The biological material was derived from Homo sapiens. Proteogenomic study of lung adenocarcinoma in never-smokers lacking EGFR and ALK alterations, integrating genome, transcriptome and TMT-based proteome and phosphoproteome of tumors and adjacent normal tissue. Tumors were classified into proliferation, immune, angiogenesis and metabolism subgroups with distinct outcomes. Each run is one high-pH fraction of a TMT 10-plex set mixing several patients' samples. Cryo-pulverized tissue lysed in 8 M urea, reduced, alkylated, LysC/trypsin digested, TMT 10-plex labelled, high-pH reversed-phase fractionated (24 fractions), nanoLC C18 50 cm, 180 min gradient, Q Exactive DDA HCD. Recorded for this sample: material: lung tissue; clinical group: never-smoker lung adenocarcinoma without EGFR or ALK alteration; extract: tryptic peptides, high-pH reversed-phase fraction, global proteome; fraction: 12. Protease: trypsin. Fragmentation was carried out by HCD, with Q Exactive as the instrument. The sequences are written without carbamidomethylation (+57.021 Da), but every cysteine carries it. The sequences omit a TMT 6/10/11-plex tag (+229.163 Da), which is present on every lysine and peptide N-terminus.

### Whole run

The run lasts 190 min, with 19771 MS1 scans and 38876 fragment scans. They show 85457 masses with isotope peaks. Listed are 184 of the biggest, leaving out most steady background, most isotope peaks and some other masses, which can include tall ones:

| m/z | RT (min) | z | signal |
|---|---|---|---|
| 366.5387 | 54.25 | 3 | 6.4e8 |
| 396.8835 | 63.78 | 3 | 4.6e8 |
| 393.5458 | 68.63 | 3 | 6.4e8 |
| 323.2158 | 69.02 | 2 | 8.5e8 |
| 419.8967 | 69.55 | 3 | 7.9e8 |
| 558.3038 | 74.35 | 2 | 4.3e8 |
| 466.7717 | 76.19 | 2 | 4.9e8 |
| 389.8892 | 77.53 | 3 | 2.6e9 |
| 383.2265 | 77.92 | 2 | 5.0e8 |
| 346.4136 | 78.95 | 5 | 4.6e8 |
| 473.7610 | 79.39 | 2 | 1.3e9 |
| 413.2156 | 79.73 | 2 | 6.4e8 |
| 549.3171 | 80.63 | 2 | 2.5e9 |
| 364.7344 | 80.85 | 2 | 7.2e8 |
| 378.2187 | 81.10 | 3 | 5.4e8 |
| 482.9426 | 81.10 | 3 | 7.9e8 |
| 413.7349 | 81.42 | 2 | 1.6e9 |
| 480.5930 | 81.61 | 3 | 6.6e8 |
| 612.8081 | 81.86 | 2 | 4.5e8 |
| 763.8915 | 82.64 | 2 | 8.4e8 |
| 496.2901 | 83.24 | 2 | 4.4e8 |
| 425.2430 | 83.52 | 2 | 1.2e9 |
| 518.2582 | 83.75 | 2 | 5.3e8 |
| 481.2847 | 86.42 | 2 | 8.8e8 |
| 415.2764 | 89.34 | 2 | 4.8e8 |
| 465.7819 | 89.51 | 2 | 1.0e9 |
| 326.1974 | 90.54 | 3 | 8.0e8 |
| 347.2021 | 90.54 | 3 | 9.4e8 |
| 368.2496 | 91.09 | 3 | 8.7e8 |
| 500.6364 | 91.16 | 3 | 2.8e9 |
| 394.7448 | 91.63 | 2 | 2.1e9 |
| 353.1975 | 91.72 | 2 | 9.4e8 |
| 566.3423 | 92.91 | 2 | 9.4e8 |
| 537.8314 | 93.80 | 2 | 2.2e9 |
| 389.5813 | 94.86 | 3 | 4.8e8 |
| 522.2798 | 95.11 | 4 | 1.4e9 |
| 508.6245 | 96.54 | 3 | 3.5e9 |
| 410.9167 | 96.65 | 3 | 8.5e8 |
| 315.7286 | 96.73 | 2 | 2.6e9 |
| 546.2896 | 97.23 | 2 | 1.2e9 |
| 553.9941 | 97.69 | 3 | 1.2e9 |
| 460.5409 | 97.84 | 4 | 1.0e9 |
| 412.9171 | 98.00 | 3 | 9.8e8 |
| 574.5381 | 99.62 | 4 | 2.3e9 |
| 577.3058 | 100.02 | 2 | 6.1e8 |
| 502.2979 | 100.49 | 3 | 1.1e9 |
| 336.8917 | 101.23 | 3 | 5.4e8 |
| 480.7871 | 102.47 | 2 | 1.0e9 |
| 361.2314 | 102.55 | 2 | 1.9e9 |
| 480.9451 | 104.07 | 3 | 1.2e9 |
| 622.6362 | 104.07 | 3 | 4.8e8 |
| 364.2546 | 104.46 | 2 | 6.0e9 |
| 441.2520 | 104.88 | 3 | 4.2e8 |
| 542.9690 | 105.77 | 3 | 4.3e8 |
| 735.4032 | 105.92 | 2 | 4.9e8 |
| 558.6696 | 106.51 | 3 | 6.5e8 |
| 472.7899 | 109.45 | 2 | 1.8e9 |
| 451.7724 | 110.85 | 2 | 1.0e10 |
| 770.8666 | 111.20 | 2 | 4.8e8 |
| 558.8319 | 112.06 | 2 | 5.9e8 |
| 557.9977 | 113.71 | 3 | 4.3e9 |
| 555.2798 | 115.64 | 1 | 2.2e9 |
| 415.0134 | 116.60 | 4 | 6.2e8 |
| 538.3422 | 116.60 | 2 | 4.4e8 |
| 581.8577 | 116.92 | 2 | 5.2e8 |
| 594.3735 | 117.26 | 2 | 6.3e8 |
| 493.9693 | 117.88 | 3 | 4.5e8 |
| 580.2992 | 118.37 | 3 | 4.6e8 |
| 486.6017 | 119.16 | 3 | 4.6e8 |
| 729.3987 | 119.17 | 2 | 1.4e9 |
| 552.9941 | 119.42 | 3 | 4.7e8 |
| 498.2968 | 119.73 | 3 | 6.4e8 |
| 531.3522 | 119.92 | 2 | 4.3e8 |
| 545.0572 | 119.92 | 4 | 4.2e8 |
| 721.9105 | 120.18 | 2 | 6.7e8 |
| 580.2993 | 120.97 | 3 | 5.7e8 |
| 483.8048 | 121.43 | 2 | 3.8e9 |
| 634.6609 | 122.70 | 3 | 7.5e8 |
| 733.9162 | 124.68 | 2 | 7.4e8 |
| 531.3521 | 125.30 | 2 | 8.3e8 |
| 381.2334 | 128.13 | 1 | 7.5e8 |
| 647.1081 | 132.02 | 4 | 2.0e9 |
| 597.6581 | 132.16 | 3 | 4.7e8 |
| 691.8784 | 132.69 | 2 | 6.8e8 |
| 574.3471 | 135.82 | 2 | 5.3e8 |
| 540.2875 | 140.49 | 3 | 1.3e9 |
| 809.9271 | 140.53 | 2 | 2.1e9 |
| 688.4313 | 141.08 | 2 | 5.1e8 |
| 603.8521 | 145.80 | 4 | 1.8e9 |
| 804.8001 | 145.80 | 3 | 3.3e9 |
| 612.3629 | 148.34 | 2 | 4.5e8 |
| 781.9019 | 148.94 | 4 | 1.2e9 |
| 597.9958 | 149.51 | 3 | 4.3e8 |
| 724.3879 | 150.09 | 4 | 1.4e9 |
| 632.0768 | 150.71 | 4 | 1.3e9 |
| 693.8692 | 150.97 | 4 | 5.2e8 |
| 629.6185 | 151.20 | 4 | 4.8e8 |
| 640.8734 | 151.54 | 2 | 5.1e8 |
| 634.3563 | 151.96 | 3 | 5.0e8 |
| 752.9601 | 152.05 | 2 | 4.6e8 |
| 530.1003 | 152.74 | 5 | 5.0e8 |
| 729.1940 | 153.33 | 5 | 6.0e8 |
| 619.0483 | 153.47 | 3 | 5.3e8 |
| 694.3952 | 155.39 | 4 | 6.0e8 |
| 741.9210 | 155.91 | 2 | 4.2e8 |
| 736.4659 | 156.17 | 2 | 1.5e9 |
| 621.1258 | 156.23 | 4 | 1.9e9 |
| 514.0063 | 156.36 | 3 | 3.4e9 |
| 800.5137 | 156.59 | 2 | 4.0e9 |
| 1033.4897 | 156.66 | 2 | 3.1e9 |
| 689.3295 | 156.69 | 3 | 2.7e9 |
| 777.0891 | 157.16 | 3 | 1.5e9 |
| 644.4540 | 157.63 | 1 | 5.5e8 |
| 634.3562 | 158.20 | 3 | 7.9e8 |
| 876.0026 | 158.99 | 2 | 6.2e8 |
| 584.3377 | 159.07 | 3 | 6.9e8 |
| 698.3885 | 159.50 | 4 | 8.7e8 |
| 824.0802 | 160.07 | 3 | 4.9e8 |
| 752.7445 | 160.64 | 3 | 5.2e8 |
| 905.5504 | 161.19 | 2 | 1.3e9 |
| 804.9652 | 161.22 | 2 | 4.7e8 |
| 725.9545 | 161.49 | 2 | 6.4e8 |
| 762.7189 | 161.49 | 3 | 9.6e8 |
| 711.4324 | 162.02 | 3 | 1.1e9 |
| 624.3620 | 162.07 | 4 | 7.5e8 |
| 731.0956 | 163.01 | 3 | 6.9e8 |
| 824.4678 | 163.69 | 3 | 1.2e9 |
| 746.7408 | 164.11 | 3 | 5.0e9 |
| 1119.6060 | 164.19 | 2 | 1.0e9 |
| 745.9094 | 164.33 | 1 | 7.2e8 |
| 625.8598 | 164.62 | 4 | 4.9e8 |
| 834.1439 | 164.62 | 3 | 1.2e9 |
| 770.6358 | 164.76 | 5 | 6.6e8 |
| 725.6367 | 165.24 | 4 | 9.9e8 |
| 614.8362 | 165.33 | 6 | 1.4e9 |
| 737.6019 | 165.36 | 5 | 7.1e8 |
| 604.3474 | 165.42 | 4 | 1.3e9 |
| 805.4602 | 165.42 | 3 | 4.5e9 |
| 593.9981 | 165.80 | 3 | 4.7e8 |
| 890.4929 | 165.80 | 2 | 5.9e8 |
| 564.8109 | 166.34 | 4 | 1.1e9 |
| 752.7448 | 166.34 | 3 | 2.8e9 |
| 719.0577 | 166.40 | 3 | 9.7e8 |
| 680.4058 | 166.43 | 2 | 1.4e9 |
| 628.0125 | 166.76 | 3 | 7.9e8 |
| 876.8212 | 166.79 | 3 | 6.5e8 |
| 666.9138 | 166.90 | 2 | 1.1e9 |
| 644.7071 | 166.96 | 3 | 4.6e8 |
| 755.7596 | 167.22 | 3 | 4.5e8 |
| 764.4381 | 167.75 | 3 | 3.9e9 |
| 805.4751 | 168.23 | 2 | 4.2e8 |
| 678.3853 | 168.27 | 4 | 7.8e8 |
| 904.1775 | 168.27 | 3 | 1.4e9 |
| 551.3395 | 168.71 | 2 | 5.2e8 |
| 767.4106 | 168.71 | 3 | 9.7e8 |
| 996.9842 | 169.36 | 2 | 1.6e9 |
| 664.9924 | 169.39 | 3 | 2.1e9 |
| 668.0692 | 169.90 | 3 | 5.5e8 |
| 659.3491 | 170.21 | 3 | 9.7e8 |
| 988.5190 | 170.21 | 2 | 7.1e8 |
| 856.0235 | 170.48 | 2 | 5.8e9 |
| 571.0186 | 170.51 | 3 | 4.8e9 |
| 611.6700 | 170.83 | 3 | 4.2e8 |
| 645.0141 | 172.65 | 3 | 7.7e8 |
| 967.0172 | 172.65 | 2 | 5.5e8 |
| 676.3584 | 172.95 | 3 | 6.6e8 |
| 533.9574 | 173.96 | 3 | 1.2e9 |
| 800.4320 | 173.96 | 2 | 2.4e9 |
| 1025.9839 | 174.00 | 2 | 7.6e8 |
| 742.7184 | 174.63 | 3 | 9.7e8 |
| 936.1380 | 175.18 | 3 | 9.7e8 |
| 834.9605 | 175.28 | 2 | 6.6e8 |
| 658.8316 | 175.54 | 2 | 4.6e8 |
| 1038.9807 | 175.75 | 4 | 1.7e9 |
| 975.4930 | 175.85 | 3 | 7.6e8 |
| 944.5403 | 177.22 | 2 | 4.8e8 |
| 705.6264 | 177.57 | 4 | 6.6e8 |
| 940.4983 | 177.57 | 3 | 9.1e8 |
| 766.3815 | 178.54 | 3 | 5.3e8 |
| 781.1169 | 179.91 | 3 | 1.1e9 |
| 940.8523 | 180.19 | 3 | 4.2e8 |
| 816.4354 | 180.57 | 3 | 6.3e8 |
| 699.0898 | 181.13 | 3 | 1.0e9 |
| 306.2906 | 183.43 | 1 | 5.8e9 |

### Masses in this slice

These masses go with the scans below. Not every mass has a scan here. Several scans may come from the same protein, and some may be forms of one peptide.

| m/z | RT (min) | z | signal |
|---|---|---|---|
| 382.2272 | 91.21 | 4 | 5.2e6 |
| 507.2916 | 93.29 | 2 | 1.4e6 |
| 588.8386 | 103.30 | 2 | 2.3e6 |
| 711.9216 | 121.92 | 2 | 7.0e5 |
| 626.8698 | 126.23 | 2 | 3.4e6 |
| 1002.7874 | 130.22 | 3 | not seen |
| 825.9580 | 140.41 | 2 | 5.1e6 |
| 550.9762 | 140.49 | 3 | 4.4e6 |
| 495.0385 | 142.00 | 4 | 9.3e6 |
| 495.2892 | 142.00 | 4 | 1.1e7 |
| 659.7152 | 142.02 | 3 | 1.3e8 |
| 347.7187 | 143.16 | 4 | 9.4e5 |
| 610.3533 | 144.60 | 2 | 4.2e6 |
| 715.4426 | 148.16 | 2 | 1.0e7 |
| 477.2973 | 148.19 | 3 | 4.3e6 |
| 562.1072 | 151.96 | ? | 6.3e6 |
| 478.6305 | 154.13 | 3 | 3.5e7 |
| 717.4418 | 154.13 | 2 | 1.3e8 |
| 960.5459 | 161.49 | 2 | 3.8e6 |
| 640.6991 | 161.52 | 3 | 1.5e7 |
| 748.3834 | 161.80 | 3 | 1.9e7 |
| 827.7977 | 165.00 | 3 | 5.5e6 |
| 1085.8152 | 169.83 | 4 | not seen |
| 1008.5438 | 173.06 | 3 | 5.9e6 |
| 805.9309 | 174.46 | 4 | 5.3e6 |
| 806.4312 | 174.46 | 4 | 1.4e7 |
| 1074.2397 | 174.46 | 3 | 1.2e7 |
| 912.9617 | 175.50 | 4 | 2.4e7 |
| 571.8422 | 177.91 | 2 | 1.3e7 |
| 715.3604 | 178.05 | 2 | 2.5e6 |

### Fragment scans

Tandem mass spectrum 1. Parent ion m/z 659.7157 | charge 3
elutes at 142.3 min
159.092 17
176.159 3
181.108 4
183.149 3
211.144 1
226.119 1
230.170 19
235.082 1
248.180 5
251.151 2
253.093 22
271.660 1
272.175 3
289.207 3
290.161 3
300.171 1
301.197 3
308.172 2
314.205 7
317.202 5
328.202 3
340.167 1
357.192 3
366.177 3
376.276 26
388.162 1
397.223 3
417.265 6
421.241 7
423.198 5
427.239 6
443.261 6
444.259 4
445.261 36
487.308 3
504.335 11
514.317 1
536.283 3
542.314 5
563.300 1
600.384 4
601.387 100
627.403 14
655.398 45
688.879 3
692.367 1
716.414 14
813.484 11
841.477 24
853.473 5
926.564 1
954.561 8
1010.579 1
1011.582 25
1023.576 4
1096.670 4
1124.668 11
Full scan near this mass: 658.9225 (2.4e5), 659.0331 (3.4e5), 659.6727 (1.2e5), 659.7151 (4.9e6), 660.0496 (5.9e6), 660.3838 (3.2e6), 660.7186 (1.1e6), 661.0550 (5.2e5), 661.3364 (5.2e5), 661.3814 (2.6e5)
Likeliest peptide: SQPIWIGLHDPQK (confident)
Peak identities:
mz,ion
159.092,imm W
183.149,int. PI-CO
211.144,int. PI
226.119,int. QP
230.170,cleaved tag
251.151,int. LH
253.093,int. HD
272.175,int. IW-CO
289.207,a1
300.171,int. IW
301.197,y3^2
308.172,int. GLH
317.202,b1
357.192,int. WIG
366.177,int. LHD
376.276,y1
397.223,int. PIW
417.265,a2
423.198,int. GLHD
427.239,y5^2
445.261,b2
487.308,y2-NH3
504.335,y2
514.317,a3
542.314,b3
601.387,y3
627.403,a4
655.398,b4
688.879,b10^2
716.414,y4
813.484,a5
841.477,b5
853.473,y5
926.564,a6
954.561,b6
1011.582,b7
1023.576,y7
1096.670,a8
1124.668,b8

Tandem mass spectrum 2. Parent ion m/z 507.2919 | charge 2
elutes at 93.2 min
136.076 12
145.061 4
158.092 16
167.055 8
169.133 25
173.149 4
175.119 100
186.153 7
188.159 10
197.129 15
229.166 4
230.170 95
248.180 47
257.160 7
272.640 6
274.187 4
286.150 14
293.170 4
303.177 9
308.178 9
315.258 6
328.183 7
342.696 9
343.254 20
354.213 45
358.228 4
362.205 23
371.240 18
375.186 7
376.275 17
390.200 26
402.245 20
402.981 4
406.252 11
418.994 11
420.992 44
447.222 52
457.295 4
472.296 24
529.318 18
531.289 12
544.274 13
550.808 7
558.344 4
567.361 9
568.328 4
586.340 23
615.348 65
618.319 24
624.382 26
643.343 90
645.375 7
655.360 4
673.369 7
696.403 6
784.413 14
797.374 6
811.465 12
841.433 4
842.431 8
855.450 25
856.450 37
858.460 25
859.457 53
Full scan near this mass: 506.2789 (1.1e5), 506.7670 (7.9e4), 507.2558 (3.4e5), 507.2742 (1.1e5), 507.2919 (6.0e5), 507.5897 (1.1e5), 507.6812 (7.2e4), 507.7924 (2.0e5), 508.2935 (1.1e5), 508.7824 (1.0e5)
Likeliest peptide: CGPVPVR (confident)
Peak identities:
mz,ion
158.092,y1-NH3
175.119,y1
230.170,cleaved tag
257.160,y2-NH3
274.187,y2
354.213,y3-NH3
362.205,a1
371.240,y3
390.200,b1
447.222,b2
544.274,b3
567.361,y5
615.348,a4
624.382,y6
643.343,b4

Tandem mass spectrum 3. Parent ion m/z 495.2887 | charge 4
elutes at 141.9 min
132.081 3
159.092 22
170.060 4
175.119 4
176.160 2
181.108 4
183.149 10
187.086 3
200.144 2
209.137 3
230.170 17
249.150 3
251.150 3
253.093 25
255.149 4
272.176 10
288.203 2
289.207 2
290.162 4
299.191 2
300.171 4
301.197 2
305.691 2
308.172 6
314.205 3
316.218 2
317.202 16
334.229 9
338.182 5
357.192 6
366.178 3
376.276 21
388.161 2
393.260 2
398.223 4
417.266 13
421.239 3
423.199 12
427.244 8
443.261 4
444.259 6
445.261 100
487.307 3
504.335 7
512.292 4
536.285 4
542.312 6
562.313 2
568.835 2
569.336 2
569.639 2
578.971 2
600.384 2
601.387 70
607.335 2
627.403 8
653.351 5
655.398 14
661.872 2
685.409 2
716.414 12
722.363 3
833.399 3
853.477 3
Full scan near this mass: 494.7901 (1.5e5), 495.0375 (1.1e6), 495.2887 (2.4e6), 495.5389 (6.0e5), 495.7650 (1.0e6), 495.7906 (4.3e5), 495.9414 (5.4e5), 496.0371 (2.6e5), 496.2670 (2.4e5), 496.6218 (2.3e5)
Likeliest peptide: SQPIWIGLHDPQK selected as M+1 (confident)
Peak identities:
mz,ion
159.092,imm W
230.170,cleaved tag
251.150,int. LH
253.093,int. HD
272.176,int. IW-CO
289.207,a1
300.171,int. IW
301.197,y3^2
308.172,int. GLH
317.202,b1
357.192,int. WIG
366.178,int. LHD
376.276,y1
417.266,a2
423.199,int. GLHD
427.244,y5^2
445.261,b2
487.307,y2-NH3
504.335,y2
512.292,y7^2
542.312,b3
568.835,y8^2
569.336,y8^2 13C
601.387,y3
627.403,a4
655.398,b4
661.872,y9^2
716.414,y4
853.477,y5

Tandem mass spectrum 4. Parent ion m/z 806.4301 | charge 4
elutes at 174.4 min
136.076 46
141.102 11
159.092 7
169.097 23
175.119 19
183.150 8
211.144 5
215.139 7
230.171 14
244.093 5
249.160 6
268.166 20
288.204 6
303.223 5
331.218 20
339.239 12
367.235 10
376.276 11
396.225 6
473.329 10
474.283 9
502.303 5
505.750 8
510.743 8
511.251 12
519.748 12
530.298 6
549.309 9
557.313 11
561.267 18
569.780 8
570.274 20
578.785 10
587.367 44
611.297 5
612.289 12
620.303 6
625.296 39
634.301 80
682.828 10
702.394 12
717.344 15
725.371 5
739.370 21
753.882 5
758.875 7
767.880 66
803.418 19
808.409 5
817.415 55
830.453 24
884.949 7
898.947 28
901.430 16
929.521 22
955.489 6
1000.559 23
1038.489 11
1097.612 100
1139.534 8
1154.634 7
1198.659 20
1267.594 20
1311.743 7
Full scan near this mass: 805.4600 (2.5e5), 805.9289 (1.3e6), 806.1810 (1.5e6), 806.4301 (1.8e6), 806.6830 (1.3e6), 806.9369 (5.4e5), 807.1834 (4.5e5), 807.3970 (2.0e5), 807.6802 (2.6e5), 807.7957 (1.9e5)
Likeliest peptide: TPECPSHTQPLGVYLLTPAVQDLWLR selected as M+2 (confident)
Peak identities:
mz,ion
136.076,imm Y
141.102,int. PA-CO
159.092,imm W
169.097,int. PA
175.119,y1
183.150,int. PL-CO
211.144,int. PL
215.139,int. LT
230.171,cleaved tag
244.093,int. QD
268.166,int. PLG
288.204,y2
303.223,a1
331.218,b1
367.235,int. PLGV
396.225,int. QPLG
474.283,y3
510.743,b7-H2O^2
511.251,int. PAVQD
519.748,b7^2
530.298,int. PLGVY
549.309,y9^2
557.313,b3
561.267,b8-H2O^2
570.274,b8^2
587.367,y4
625.296,b9-H2O^2
634.301,b9^2
682.828,b10^2
702.394,y5
717.344,b4
739.370,b11^2
758.875,b12-H2O^2
767.880,b12^2
808.409,b13-H2O^2
817.415,b13^2
830.453,y6
898.947,b14^2
901.430,b6
929.521,y7
955.489,b15^2
1000.559,y8
1038.489,b7
1097.612,y9
1139.534,b8
1198.659,y10
1267.594,b9
1311.743,y11

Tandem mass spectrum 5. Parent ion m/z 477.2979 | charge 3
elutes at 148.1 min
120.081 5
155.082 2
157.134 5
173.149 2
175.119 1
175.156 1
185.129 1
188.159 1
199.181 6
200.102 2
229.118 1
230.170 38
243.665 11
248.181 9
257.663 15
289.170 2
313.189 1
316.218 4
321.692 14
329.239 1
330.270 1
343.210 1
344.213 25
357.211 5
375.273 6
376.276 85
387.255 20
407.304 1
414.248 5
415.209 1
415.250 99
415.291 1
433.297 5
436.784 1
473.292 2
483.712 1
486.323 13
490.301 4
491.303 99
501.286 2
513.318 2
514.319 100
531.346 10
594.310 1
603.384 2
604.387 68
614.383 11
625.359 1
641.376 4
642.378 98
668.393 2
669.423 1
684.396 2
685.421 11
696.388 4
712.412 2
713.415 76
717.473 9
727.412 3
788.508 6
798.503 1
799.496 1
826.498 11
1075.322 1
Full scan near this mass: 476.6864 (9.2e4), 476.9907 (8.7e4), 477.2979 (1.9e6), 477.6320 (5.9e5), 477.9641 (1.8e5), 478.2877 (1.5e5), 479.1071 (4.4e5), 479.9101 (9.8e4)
Likeliest peptide: NAVQALIDK (confident)
Peak identities:
mz,ion
157.134,int. AL-CO
185.129,int. AL
200.102,int. QA
229.118,int. ID
230.170,cleaved tag
313.189,int. QAL
316.218,a1
344.213,b1
376.276,y1
387.255,a2
415.250,b2
473.292,y2-H2O
486.323,a3
491.303,y2
514.319,b3
604.387,y3
614.383,a4
642.378,b4
685.421,a5
696.388,b5-NH3
713.415,b5
717.473,y4
788.508,y5
798.503,a6
826.498,b6

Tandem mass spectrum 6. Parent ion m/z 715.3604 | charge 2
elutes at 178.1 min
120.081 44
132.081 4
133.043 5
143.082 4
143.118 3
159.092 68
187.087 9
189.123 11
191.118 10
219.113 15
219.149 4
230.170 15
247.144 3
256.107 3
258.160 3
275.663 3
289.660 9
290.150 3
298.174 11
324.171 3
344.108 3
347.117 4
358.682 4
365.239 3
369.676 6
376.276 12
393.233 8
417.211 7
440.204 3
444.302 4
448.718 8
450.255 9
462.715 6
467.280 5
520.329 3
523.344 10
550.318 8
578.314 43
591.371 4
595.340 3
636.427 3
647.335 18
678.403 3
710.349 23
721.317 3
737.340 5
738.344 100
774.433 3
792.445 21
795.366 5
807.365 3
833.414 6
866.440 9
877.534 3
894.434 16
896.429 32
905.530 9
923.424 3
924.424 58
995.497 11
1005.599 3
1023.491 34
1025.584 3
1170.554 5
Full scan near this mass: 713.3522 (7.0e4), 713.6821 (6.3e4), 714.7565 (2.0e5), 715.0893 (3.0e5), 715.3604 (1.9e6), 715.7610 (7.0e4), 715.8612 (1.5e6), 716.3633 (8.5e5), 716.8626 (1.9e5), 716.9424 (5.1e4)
Likeliest peptide: YGQCWVFAAV (confident)
Peak identities:
mz,ion
120.081,imm F
133.043,imm C(cam)
143.082,int. AA
159.092,imm W
189.123,y2
191.118,int. FA-CO
219.113,int. FA
219.149,int. VF-CO
230.170,cleaved tag
247.144,int. VF
290.150,int. FAA
347.117,int. CW
365.239,a1
393.233,b1
450.255,b2
550.318,a3
578.314,b3
710.349,a4
721.317,b4-NH3
738.344,b4
896.429,a5
924.424,b5
995.497,a6
1023.491,b6
1170.554,b7

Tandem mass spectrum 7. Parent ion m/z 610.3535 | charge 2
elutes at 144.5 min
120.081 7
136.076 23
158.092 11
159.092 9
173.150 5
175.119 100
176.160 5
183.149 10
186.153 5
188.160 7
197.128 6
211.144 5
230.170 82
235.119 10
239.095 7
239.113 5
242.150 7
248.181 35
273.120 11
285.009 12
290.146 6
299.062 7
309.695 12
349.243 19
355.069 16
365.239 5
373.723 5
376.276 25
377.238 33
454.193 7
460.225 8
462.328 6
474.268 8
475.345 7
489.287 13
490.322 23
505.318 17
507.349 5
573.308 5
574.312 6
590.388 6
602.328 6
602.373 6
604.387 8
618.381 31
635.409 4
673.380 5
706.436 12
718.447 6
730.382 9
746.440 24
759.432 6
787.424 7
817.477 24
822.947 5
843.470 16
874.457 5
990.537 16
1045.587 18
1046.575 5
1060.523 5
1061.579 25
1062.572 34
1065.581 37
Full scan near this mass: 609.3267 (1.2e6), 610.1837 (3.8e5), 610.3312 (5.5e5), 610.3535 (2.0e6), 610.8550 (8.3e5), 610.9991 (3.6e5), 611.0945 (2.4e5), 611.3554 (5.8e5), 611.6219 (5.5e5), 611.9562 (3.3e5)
Likeliest peptide: FLQQALDR (confident)
Peak identities:
mz,ion
120.081,imm F
158.092,y1-NH3
175.119,y1
230.170,cleaved tag
273.120,y2-NH3
290.146,y2
349.243,a1
377.238,b1
462.328,a2
474.268,y4
490.322,b2
590.388,a3
602.328,y5
618.381,b3
718.447,a4
730.382,y6
746.440,b4
817.477,b5
843.470,y7
1045.587,b7

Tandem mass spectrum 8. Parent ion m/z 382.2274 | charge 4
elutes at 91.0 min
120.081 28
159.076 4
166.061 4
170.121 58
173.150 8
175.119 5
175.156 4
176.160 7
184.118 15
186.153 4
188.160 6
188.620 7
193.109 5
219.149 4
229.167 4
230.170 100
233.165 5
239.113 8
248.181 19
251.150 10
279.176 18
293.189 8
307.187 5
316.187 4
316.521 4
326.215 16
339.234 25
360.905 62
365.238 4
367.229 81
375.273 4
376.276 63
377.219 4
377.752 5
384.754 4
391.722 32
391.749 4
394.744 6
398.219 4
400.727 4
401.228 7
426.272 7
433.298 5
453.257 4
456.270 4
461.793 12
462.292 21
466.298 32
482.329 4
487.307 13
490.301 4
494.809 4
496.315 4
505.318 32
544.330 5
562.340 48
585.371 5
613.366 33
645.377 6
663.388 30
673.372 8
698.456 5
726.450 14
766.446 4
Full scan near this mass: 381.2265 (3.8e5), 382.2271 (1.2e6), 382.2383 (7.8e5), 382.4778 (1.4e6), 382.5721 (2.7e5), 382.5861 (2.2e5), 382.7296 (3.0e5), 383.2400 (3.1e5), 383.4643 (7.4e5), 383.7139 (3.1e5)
Likeliest peptide: HVFIHTGEK (confident)
Peak identities:
mz,ion
120.081,imm F
159.076,int. TG
184.118,b1^2
230.170,cleaved tag
239.113,int. HT
251.150,int. IH
307.187,b3^2
339.234,a1
367.229,b1
376.276,y1
391.722,y5-H2O^2
398.219,int. FIH
400.727,y5^2
466.298,b2
487.307,y2-H2O
505.318,y2
544.330,y3-H2O
562.340,y3
585.371,a3
613.366,b3
645.377,y4-H2O
663.388,y4
698.456,a4
726.450,b4

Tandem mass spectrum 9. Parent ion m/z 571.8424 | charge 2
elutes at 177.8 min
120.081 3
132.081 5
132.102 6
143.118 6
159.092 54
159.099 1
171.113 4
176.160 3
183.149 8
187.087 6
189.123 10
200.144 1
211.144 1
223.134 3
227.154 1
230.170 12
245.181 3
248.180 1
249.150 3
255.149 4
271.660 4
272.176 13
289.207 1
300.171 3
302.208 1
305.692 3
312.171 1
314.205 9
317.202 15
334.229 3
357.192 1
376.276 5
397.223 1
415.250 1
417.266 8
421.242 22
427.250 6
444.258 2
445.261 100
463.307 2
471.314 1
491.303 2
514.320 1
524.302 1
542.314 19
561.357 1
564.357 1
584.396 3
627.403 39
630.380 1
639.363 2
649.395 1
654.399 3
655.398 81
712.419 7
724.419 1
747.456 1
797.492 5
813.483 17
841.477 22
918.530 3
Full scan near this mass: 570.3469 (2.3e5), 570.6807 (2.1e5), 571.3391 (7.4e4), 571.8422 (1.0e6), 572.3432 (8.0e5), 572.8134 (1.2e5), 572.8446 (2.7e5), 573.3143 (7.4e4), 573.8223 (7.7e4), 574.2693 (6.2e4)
Compared with scan 1, the neutral mass is about 834.46 Da lighter. The peaks in common include that scan's b1, b2, b3, b4 and b5. Moved by the same mass: that scan's y7 to 189.123 (y2 here).
Likeliest peptide: SQPIWIGL (confident)
Peak identities:
mz,ion
132.102,y1
159.092,imm W
171.113,y2-H2O
183.149,int. PI-CO
189.123,y2
211.144,int. PI
230.170,cleaved tag
272.176,int. IW-CO
289.207,a1
300.171,int. IW
302.208,y3
317.202,b1
357.192,int. WIG
397.223,int. PIW
417.266,a2
427.250,b2-H2O
445.261,b2
514.320,a3
524.302,b3-H2O
542.314,b3
627.403,a4
655.398,b4
813.483,a5
841.477,b5

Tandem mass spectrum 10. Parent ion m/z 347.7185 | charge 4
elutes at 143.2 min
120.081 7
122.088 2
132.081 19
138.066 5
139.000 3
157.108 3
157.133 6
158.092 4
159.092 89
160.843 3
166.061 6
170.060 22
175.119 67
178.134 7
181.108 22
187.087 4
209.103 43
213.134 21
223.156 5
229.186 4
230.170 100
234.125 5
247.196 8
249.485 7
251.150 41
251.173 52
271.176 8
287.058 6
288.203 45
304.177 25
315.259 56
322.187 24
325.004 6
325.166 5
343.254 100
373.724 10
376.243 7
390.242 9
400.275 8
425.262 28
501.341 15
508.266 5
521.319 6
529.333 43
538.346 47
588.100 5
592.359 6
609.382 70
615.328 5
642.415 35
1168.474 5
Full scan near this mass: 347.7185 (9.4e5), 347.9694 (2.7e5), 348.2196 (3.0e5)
Likeliest peptide: LWLHALHLR (confident)
Peak identities:
mz,ion
157.108,y1-H2O
158.092,y1-NH3
159.092,imm W
175.119,y1
181.108,int. HA-CO
209.103,int. HA
213.134,y3^2
223.156,int. LH-CO
230.170,cleaved tag
249.485,y6^3
251.150,int. LH
271.176,y2-NH3
288.203,y2
315.259,a1
322.187,int. LHA
343.254,b1
373.724,y6^2
390.242,b4^2
425.262,y3
501.341,a2
508.266,int. WLHA
521.319,y4-NH3
529.333,b2
538.346,y4
592.359,y5-NH3
609.382,y5
642.415,b3

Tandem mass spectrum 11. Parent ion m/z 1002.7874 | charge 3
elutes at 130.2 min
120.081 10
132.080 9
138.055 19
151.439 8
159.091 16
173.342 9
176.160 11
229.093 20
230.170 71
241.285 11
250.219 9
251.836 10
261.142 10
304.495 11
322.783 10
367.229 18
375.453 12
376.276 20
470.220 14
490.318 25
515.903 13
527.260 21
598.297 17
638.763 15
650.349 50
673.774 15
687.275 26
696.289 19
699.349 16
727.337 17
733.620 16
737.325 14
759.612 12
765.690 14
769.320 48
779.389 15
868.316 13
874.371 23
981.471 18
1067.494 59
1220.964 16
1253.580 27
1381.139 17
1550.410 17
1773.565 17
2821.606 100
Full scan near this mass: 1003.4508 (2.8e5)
Likeliest peptide: HCAEM[+15.9949]SSNNNFLTWSSNECNK selected as M+2 (confident)
Peak identities:
mz,ion
120.081,imm F
159.091,imm W
229.093,int. NN
230.170,cleaved tag
367.229,b1
376.276,y1
490.318,y2
527.260,b2
598.297,b3
638.763,b9^2
650.349,y3
687.275,b10-NH3^2
699.349,a4
727.337,b4
769.320,b11^2
779.389,y4
874.371,b5
1067.494,y7
1253.580,y8

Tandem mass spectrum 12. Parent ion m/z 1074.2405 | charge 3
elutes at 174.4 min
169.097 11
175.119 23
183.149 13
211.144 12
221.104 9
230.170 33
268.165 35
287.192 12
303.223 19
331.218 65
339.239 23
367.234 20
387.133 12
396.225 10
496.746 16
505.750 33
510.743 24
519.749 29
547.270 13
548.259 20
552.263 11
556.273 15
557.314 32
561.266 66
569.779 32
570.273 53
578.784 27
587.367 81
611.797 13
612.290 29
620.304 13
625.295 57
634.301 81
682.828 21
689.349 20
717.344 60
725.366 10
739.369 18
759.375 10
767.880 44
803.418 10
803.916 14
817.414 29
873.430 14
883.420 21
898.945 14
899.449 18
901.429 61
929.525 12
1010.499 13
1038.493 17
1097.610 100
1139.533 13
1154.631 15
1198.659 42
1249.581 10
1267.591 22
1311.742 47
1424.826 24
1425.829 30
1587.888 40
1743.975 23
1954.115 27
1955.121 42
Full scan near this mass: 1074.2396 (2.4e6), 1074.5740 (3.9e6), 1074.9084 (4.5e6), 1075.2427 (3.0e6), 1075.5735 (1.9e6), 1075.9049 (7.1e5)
Likeliest peptide: TPECPSHTQPLGVYLLTPAVQDLWLR (confident)
Peak identities:
mz,ion
169.097,int. PA
175.119,y1
183.149,int. PL-CO
211.144,int. PL
230.170,cleaved tag
268.165,int. PLG
303.223,a1
331.218,b1
367.234,int. PLGV
387.133,int. PEC
396.225,int. QPLG
510.743,b7-H2O^2
519.749,b7^2
557.314,b3
561.266,b8-H2O^2
570.273,b8^2
587.367,y4
625.295,b9-H2O^2
634.301,b9^2
682.828,b10^2
689.349,a4
717.344,b4
739.369,b11^2
767.880,b12^2
817.414,b13^2
873.430,a6
883.420,b6-H2O
898.945,b14^2
899.449,b14^2 13C
901.429,b6
929.525,y7
1010.499,a7
1038.493,b7
1097.610,y9
1139.533,b8
1198.659,y10
1249.581,b9-H2O
1267.591,b9
1311.742,y11
1424.826,y12
1425.829,y12 13C
1587.888,y13
1743.975,y15
1954.115,y17
1955.121,y17 13C

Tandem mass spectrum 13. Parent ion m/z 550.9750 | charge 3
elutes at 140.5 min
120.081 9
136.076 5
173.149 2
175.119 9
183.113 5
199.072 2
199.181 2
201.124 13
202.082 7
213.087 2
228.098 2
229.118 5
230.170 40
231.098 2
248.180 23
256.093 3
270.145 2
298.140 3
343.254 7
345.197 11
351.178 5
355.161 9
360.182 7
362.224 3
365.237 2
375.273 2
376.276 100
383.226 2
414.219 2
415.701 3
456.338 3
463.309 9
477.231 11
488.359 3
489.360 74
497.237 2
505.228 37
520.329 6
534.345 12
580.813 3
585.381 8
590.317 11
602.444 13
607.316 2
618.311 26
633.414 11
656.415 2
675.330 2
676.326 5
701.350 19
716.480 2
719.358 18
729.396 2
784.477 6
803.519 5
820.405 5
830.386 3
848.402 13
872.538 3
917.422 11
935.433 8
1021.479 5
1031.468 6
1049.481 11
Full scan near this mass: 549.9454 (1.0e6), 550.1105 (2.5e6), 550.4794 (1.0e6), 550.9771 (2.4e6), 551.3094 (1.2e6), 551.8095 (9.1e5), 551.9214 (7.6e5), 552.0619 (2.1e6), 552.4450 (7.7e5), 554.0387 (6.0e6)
Likeliest peptide: DCLTESNLIK (confident)
Peak identities:
mz,ion
202.082,int. SN
213.087,int. TE-H2O
230.170,cleaved tag
231.098,int. TE
345.197,b1
376.276,y1
477.231,a2
489.360,y2
505.228,b2
590.317,a3
602.444,y3
618.311,b3
701.350,b4-H2O
716.480,y4
719.358,b4
803.519,y5
820.405,a5
830.386,b5-H2O
848.402,b5
917.422,b6-H2O
935.433,b6
1021.479,a7
1031.468,b7-H2O
1049.481,b7

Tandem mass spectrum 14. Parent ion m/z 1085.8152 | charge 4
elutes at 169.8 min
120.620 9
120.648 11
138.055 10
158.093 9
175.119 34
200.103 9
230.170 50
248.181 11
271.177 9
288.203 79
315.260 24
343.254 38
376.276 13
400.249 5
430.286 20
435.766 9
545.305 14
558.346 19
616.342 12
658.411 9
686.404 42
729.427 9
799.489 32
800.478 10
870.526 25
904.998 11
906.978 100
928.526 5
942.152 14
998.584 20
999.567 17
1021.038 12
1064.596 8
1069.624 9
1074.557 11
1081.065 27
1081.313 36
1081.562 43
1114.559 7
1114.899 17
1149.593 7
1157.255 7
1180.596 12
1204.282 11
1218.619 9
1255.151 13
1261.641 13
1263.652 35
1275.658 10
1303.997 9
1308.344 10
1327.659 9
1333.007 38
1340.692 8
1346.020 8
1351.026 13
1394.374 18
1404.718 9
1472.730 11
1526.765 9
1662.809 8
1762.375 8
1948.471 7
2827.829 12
Likeliest peptide: LSQQLAQASQTEQELQRELDALRGQCQAQALAGAELR selected as M+2 (confident)
Peak identities:
mz,ion
158.093,y1-NH3
175.119,y1
200.103,int. AQ
230.170,cleaved tag
271.177,y2-NH3
288.203,y2
315.260,a1
343.254,b1
430.286,b2
545.305,y5
558.346,b3
616.342,y6
658.411,a4
686.404,b4
729.427,y7
799.489,b5
870.526,b6
906.978,y17^2
928.526,y9
942.152,y25^3
998.584,b7
999.567,y10
1021.038,y19^2
1069.624,b8
1081.065,parent-NH3^4
1081.313,parent-NH3^4 13C
1081.562,parent-NH3^4 13C2
1149.593,b18^2
1180.596,y32^3
1255.151,b20-NH3^2
1263.652,b20^2
1275.658,y23-NH3^2
1351.026,b35^3
1472.730,y14

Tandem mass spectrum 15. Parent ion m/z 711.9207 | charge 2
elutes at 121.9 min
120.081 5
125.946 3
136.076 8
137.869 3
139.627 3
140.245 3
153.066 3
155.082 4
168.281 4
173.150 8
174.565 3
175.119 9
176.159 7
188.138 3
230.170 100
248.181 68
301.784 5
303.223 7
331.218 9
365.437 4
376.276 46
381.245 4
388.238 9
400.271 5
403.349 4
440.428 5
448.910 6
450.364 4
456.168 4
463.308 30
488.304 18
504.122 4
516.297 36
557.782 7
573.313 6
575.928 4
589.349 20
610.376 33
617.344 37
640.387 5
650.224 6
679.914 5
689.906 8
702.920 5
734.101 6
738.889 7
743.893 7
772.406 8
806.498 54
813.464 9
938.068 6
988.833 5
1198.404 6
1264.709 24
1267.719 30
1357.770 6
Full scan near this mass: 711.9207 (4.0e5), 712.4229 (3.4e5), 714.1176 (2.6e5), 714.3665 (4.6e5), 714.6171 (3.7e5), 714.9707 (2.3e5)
Likeliest peptide: TGQTPVFSK (confident)
Peak identities:
mz,ion
120.081,imm F
230.170,cleaved tag
303.223,a1
331.218,b1
376.276,y1
388.238,b2
463.308,y2
488.304,a3
516.297,b3
589.349,a4
610.376,y3
617.344,b4
702.920,parent-H2O^2
806.498,y5
813.464,b6

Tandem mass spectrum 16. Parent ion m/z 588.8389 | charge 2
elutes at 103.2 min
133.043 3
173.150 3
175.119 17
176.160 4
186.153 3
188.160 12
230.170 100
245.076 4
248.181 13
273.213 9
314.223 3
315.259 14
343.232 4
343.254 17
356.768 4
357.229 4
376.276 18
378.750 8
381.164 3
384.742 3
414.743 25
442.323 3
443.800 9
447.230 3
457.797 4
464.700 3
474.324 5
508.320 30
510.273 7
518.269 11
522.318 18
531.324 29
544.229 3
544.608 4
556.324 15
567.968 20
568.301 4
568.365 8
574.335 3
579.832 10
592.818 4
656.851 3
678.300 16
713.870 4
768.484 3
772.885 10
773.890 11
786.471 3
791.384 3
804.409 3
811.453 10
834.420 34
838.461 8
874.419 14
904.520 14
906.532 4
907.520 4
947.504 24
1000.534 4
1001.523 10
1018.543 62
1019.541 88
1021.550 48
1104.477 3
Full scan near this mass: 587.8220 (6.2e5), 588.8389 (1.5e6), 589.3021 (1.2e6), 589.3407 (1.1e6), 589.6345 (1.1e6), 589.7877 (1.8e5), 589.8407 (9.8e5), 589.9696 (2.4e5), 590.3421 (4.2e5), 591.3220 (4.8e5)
Likeliest peptide: not identified

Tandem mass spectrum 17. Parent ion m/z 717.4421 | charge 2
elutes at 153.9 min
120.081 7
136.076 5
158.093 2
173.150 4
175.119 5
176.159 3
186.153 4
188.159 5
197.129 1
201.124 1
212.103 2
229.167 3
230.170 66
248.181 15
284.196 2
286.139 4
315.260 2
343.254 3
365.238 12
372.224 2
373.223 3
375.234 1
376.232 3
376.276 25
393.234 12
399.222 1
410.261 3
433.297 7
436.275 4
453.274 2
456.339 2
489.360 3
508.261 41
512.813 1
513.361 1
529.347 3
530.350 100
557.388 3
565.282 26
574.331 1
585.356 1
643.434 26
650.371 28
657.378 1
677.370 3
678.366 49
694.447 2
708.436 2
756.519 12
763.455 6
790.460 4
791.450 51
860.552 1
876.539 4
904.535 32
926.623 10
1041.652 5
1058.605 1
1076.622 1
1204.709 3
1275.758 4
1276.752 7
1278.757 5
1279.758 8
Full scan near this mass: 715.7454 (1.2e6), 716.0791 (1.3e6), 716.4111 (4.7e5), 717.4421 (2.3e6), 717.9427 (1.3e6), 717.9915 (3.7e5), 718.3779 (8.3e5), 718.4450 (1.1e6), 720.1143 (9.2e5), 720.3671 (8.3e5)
Likeliest peptide: YDGIILPGK (confident)
Peak identities:
mz,ion
136.076,imm Y
230.170,cleaved tag
284.196,int. GII
286.139,int. DGI
365.238,a1
376.276,y1
393.234,b1
399.222,int. DGII
433.297,y2
508.261,b2
512.813,y8-NH3^2
530.350,y3
565.282,b3
643.434,y4
650.371,a4
678.366,b4
708.436,parent-H2O^2
756.519,y5
763.455,a5
791.450,b5
876.539,a6
904.535,b6
926.623,y7
1041.652,y8
1058.605,b8

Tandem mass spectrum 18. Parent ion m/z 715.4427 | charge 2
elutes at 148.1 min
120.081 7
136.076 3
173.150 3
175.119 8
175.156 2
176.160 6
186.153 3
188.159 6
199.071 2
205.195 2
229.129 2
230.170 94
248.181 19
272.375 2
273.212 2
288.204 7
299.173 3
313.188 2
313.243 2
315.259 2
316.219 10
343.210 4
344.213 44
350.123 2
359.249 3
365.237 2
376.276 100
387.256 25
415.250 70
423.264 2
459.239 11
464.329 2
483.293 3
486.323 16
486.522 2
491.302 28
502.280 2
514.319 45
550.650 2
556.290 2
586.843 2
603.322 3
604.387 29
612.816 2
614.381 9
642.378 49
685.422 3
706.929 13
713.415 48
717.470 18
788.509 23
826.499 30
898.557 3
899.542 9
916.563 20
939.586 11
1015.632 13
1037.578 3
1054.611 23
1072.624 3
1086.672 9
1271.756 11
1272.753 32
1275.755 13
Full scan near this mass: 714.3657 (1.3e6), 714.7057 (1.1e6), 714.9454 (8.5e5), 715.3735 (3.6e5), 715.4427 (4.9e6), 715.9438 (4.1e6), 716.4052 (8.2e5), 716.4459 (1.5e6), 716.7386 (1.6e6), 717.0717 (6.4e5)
The same neutral mass as scan 5, in a different charge state and at about the same time. Recurring here: that scan's b4, b5, b6, y1, y2, y3, y4 and y5.
Likeliest peptide: NAVQALIDK (confident)
Peak identities:
mz,ion
230.170,cleaved tag
299.173,int. AVQ
313.188,int. QAL
316.219,a1
344.213,b1
359.249,y1-NH3
376.276,y1
387.256,a2
415.250,b2
486.323,a3
491.302,y2
514.319,b3
604.387,y3
614.381,a4
642.378,b4
685.422,a5
706.929,parent-NH3^2
713.415,b5
717.470,y4
788.509,y5
826.499,b6
898.557,y6-H2O
899.542,y6-NH3
916.563,y6
939.586,b7
1015.632,y7
1037.578,b8-NH3
1054.611,b8
1086.672,y8

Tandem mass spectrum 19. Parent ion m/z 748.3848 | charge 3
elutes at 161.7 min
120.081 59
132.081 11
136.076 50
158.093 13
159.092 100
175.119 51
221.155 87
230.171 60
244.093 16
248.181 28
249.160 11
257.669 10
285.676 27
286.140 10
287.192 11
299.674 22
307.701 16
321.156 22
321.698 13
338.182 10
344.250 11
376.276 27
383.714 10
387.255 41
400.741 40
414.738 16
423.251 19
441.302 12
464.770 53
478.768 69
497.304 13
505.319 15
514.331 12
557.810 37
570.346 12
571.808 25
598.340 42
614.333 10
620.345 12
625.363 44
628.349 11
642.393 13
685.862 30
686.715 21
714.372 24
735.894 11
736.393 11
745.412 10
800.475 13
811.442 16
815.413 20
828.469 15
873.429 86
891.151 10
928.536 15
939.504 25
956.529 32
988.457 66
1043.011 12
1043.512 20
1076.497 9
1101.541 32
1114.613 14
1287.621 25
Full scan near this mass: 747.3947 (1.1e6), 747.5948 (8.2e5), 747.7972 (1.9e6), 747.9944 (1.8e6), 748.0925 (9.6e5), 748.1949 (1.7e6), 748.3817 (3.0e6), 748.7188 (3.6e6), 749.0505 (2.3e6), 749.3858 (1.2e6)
Likeliest peptide: RQQWQWIDGAMYLYR (confident)
Peak identities:
mz,ion
136.076,imm Y
158.093,y1-NH3
159.092,imm W
175.119,y1
230.171,cleaved tag
244.093,int. DGA
257.669,b2^2
286.140,int. IDG
321.156,y2-NH3
321.698,b3^2
338.182,y2
414.738,b4^2
478.768,b5^2
497.304,b2-NH3
514.331,b2
571.808,b6^2
614.333,y4
625.363,b3-NH3
628.349,b7^2
642.393,b3
685.862,b8^2
714.372,b9^2
800.475,a4
811.442,b4-NH3
815.413,b11^2
828.469,b4
873.429,y7
928.536,a5
939.504,b5-NH3
956.529,b5
988.457,y8
1101.541,y9
1287.621,y10

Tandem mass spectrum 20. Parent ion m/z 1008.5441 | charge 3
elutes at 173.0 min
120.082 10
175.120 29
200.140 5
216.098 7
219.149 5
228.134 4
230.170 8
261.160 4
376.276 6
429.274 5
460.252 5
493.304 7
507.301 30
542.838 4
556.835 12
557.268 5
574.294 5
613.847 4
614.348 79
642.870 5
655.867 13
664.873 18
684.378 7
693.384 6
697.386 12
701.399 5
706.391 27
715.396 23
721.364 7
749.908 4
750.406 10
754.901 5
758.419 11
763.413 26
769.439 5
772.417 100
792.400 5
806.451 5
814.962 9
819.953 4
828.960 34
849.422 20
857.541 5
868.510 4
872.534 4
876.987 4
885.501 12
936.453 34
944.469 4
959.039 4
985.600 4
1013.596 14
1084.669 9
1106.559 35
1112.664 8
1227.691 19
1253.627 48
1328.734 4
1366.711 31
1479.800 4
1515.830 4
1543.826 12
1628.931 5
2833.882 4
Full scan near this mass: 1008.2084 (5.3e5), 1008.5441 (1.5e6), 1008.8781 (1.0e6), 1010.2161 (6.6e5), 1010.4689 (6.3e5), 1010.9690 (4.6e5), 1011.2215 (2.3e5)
Likeliest peptide: LRGETVQVDTTNILFVASGAFNGLDR selected as M+1 (confident)
Peak identities:
mz,ion
120.082,imm F
175.120,y1
200.140,int. VQ-CO
216.098,int. TN
228.134,int. VQ
230.170,cleaved tag
261.160,int. LF
460.252,y4
507.301,b7^2
556.835,b8^2
557.268,y5-NH3
574.294,y5
614.348,b9^2
655.867,b10-H2O^2
664.873,b10^2
706.391,b11-H2O^2
715.396,b11^2
721.364,y6
763.413,b12-H2O^2
769.439,b5-NH3
772.417,b12^2
792.400,y7
819.953,b13-H2O^2
828.960,b13^2
849.422,y8
868.510,b6-NH3
876.987,b14-NH3^2
885.501,b14^2
936.453,y9
959.039,b15^2
985.600,a7
1013.596,b7
1084.669,a8
1106.559,y11
1112.664,b8
1227.691,b9
1253.627,y12
1328.734,b10
1366.711,y13
1479.800,y14
1515.830,a12
1543.826,b12

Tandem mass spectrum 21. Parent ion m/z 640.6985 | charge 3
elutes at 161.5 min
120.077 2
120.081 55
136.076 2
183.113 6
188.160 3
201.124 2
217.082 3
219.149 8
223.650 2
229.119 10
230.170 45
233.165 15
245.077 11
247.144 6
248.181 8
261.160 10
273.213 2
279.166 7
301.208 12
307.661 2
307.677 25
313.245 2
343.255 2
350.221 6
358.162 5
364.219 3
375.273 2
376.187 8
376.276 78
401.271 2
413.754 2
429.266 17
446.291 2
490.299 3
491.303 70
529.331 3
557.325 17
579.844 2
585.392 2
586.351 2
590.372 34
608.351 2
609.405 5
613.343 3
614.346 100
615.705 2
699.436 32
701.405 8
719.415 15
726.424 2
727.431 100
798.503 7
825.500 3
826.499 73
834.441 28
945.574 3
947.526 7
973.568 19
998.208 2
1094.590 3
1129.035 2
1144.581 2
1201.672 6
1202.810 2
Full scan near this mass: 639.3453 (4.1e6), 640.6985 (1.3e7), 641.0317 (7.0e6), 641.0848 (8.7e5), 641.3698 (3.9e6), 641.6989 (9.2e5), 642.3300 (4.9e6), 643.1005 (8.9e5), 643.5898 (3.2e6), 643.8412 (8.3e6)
Likeliest peptide: AQQGIVFLDEVDK (confident)
Peak identities:
mz,ion
120.081,imm F
201.124,int. LD-CO
217.082,int. DE-CO
219.149,int. VF-CO
229.119,int. LD
230.170,cleaved tag
233.165,int. FL-CO
245.077,int. DE
247.144,int. VF
261.160,int. FL
273.213,a1
301.208,b1
358.162,int. LDE
376.187,int. FLD
376.276,y1
401.271,a2
429.266,b2
491.303,y2
529.331,a3
557.325,b3
586.351,a4
590.372,y3
614.346,b4
699.436,a5
701.405,y4-H2O
719.415,y4
727.431,b5
798.503,a6
826.499,b6
834.441,y5
945.574,a7
947.526,y6
973.568,b7
1094.590,y7
1201.672,b9

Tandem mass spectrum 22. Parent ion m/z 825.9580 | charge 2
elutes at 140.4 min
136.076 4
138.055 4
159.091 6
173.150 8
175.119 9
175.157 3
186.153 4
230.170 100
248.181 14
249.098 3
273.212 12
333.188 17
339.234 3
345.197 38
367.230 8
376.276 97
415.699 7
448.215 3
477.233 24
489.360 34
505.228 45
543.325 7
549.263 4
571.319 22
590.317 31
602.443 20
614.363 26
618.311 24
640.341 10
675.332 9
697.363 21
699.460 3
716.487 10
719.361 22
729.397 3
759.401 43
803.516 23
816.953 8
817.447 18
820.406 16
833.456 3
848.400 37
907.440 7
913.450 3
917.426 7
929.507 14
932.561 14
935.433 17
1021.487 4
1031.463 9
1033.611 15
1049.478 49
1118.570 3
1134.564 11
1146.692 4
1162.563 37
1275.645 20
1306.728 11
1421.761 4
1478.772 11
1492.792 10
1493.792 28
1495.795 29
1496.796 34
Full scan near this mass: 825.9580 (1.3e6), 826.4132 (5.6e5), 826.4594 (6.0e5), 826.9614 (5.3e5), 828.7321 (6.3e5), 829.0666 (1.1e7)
The same neutral mass as scan 13, in a different charge state and at about the same time. The peaks in common include scan 13's b5, b6, b7, y1, y2, y3, y4 and y5.
Likeliest peptide: DCLTESNLIK (confident)
Peak identities:
mz,ion
230.170,cleaved tag
345.197,b1
376.276,y1
477.233,a2
489.360,y2
505.228,b2
590.317,a3
602.443,y3
618.311,b3
699.460,y4-NH3
716.487,y4
719.361,b4
803.516,y5
816.953,parent-H2O^2
817.447,parent-NH3^2
820.406,a5
848.400,b5
907.440,a6
917.426,b6-H2O
932.561,y6
935.433,b6
1021.487,a7
1031.463,b7-H2O
1033.611,y7
1049.478,b7
1134.564,a8
1146.692,y8
1162.563,b8
1275.645,b9
1306.728,y9

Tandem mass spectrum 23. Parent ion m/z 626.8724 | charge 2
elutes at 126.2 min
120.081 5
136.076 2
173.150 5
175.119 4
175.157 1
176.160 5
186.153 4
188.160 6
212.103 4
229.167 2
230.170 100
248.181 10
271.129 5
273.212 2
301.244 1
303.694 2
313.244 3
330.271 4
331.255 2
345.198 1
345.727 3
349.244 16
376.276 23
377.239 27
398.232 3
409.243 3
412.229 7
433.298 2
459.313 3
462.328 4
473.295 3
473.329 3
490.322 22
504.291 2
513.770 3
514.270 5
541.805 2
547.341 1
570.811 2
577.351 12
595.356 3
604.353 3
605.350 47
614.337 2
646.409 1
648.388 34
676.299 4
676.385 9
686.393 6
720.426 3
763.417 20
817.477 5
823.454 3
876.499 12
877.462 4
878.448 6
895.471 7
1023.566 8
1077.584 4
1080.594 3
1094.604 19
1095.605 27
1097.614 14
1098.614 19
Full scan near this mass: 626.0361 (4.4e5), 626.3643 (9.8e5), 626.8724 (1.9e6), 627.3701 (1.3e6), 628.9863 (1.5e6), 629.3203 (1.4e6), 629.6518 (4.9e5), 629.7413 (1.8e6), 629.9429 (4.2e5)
Likeliest peptide: FIDASNK (fairly confident)
Peak identities:
mz,ion
120.081,imm F
230.170,cleaved tag
349.244,a1
376.276,y1
377.239,b1
462.328,a2
473.295,y2-NH3
490.322,b2
577.351,y3
605.350,b3
648.388,y4
676.385,b4
763.417,b5
876.499,y6
877.462,b6

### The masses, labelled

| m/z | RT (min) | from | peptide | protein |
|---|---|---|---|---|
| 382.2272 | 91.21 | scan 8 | HVFIHTGEK | ZNF148 |
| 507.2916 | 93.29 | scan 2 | CGPVPVR | TGM2 |
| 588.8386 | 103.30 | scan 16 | unlabelled | - |
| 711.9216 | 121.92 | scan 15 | TGQTPVFSK | RPL11 |
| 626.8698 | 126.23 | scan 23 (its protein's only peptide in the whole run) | FIDASNK | ANKS1A (rests on one peptide) |
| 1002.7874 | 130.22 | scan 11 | HCAEM[+15.9949]SSNNNFLTWSSNECNK selected as M+2 | REG4 |
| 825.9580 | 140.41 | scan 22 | DCLTESNLIK | TGM2 |
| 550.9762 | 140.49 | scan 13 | DCLTESNLIK | TGM2 |
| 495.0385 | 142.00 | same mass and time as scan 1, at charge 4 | SQPIWIGLHDPQK | REG4 |
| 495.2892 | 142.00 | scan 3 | SQPIWIGLHDPQK selected as M+1 | REG4 |
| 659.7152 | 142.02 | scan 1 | SQPIWIGLHDPQK | REG4 |
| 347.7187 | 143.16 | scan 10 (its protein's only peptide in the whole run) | LWLHALHLR | FEM1B (rests on one peptide) |
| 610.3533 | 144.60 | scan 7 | FLQQALDR | ZNF148 |
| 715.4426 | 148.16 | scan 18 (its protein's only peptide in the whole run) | NAVQALIDK | TMEM68 (rests on one peptide) |
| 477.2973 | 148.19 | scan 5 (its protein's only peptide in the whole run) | NAVQALIDK | TMEM68 (rests on one peptide) |
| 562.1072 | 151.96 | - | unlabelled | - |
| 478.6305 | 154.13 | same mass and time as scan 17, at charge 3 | YDGIILPGK | RPL11 |
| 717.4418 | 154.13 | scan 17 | YDGIILPGK | RPL11 |
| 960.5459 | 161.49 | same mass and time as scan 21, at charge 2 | AQQGIVFLDEVDK | CLPX |
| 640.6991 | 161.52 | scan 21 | AQQGIVFLDEVDK | CLPX |
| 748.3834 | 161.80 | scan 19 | RQQWQWIDGAMYLYR | REG4 |
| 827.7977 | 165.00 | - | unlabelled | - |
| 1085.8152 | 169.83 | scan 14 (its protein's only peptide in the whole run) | LSQQLAQASQTEQELQRELDALRGQCQAQALAGAELR selected as M+2 | BICDL2 (rests on one peptide) |
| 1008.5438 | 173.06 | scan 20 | LRGETVQVDTTNILFVASGAFNGLDR selected as M+1 | CLPX |
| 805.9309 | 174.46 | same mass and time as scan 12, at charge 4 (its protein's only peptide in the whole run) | TPECPSHTQPLGVYLLTPAVQDLWLR | Immunoglobulin delta heavy chain (P0DOX3) (or a close relative) (rests on one peptide) |
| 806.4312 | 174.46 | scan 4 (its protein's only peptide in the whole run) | TPECPSHTQPLGVYLLTPAVQDLWLR selected as M+2 | Immunoglobulin delta heavy chain (P0DOX3) (or a close relative) (rests on one peptide) |
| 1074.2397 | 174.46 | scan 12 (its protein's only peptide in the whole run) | TPECPSHTQPLGVYLLTPAVQDLWLR | Immunoglobulin delta heavy chain (P0DOX3) (or a close relative) (rests on one peptide) |
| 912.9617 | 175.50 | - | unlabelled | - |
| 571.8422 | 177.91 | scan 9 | SQPIWIGL | REG4 |
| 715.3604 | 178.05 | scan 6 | YGQCWVFAAV | TGM2 (or a close relative) |

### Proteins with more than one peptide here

- Scans 1, 3, 9, 11 and 19: 4 peptides of Regenerating islet-derived protein 4 (REG4, Q9BYZ8). These scans cover residues 89-116 and 128-148 of its 158 residues.
- Scans 2, 6, 13 and 22: 3 peptides of Protein-glutamine gamma-glutamyltransferase 2 (TGM2, P21980). These scans cover residues 274-283, 371-377 and 553-562 of its 687 residues. 1 of the peptides could also come from a close relative.
- Scans 7 and 8: 2 peptides of Zinc finger protein 148 (ZNF148, Q9UQR1). These scans cover residues 189-197 and 608-615 of its 794 residues.
- Scans 15 and 17: 2 peptides of Large ribosomal subunit protein uL5 (RPL11, P62913). These scans cover residues 44-52 and 170-178 of its 178 residues.
- Scans 20 and 21: 2 peptides of ATP-dependent clpX-like chaperone, mitochondrial (CLPX, O76031). These scans cover residues 350-362 and 403-428 of its 633 residues.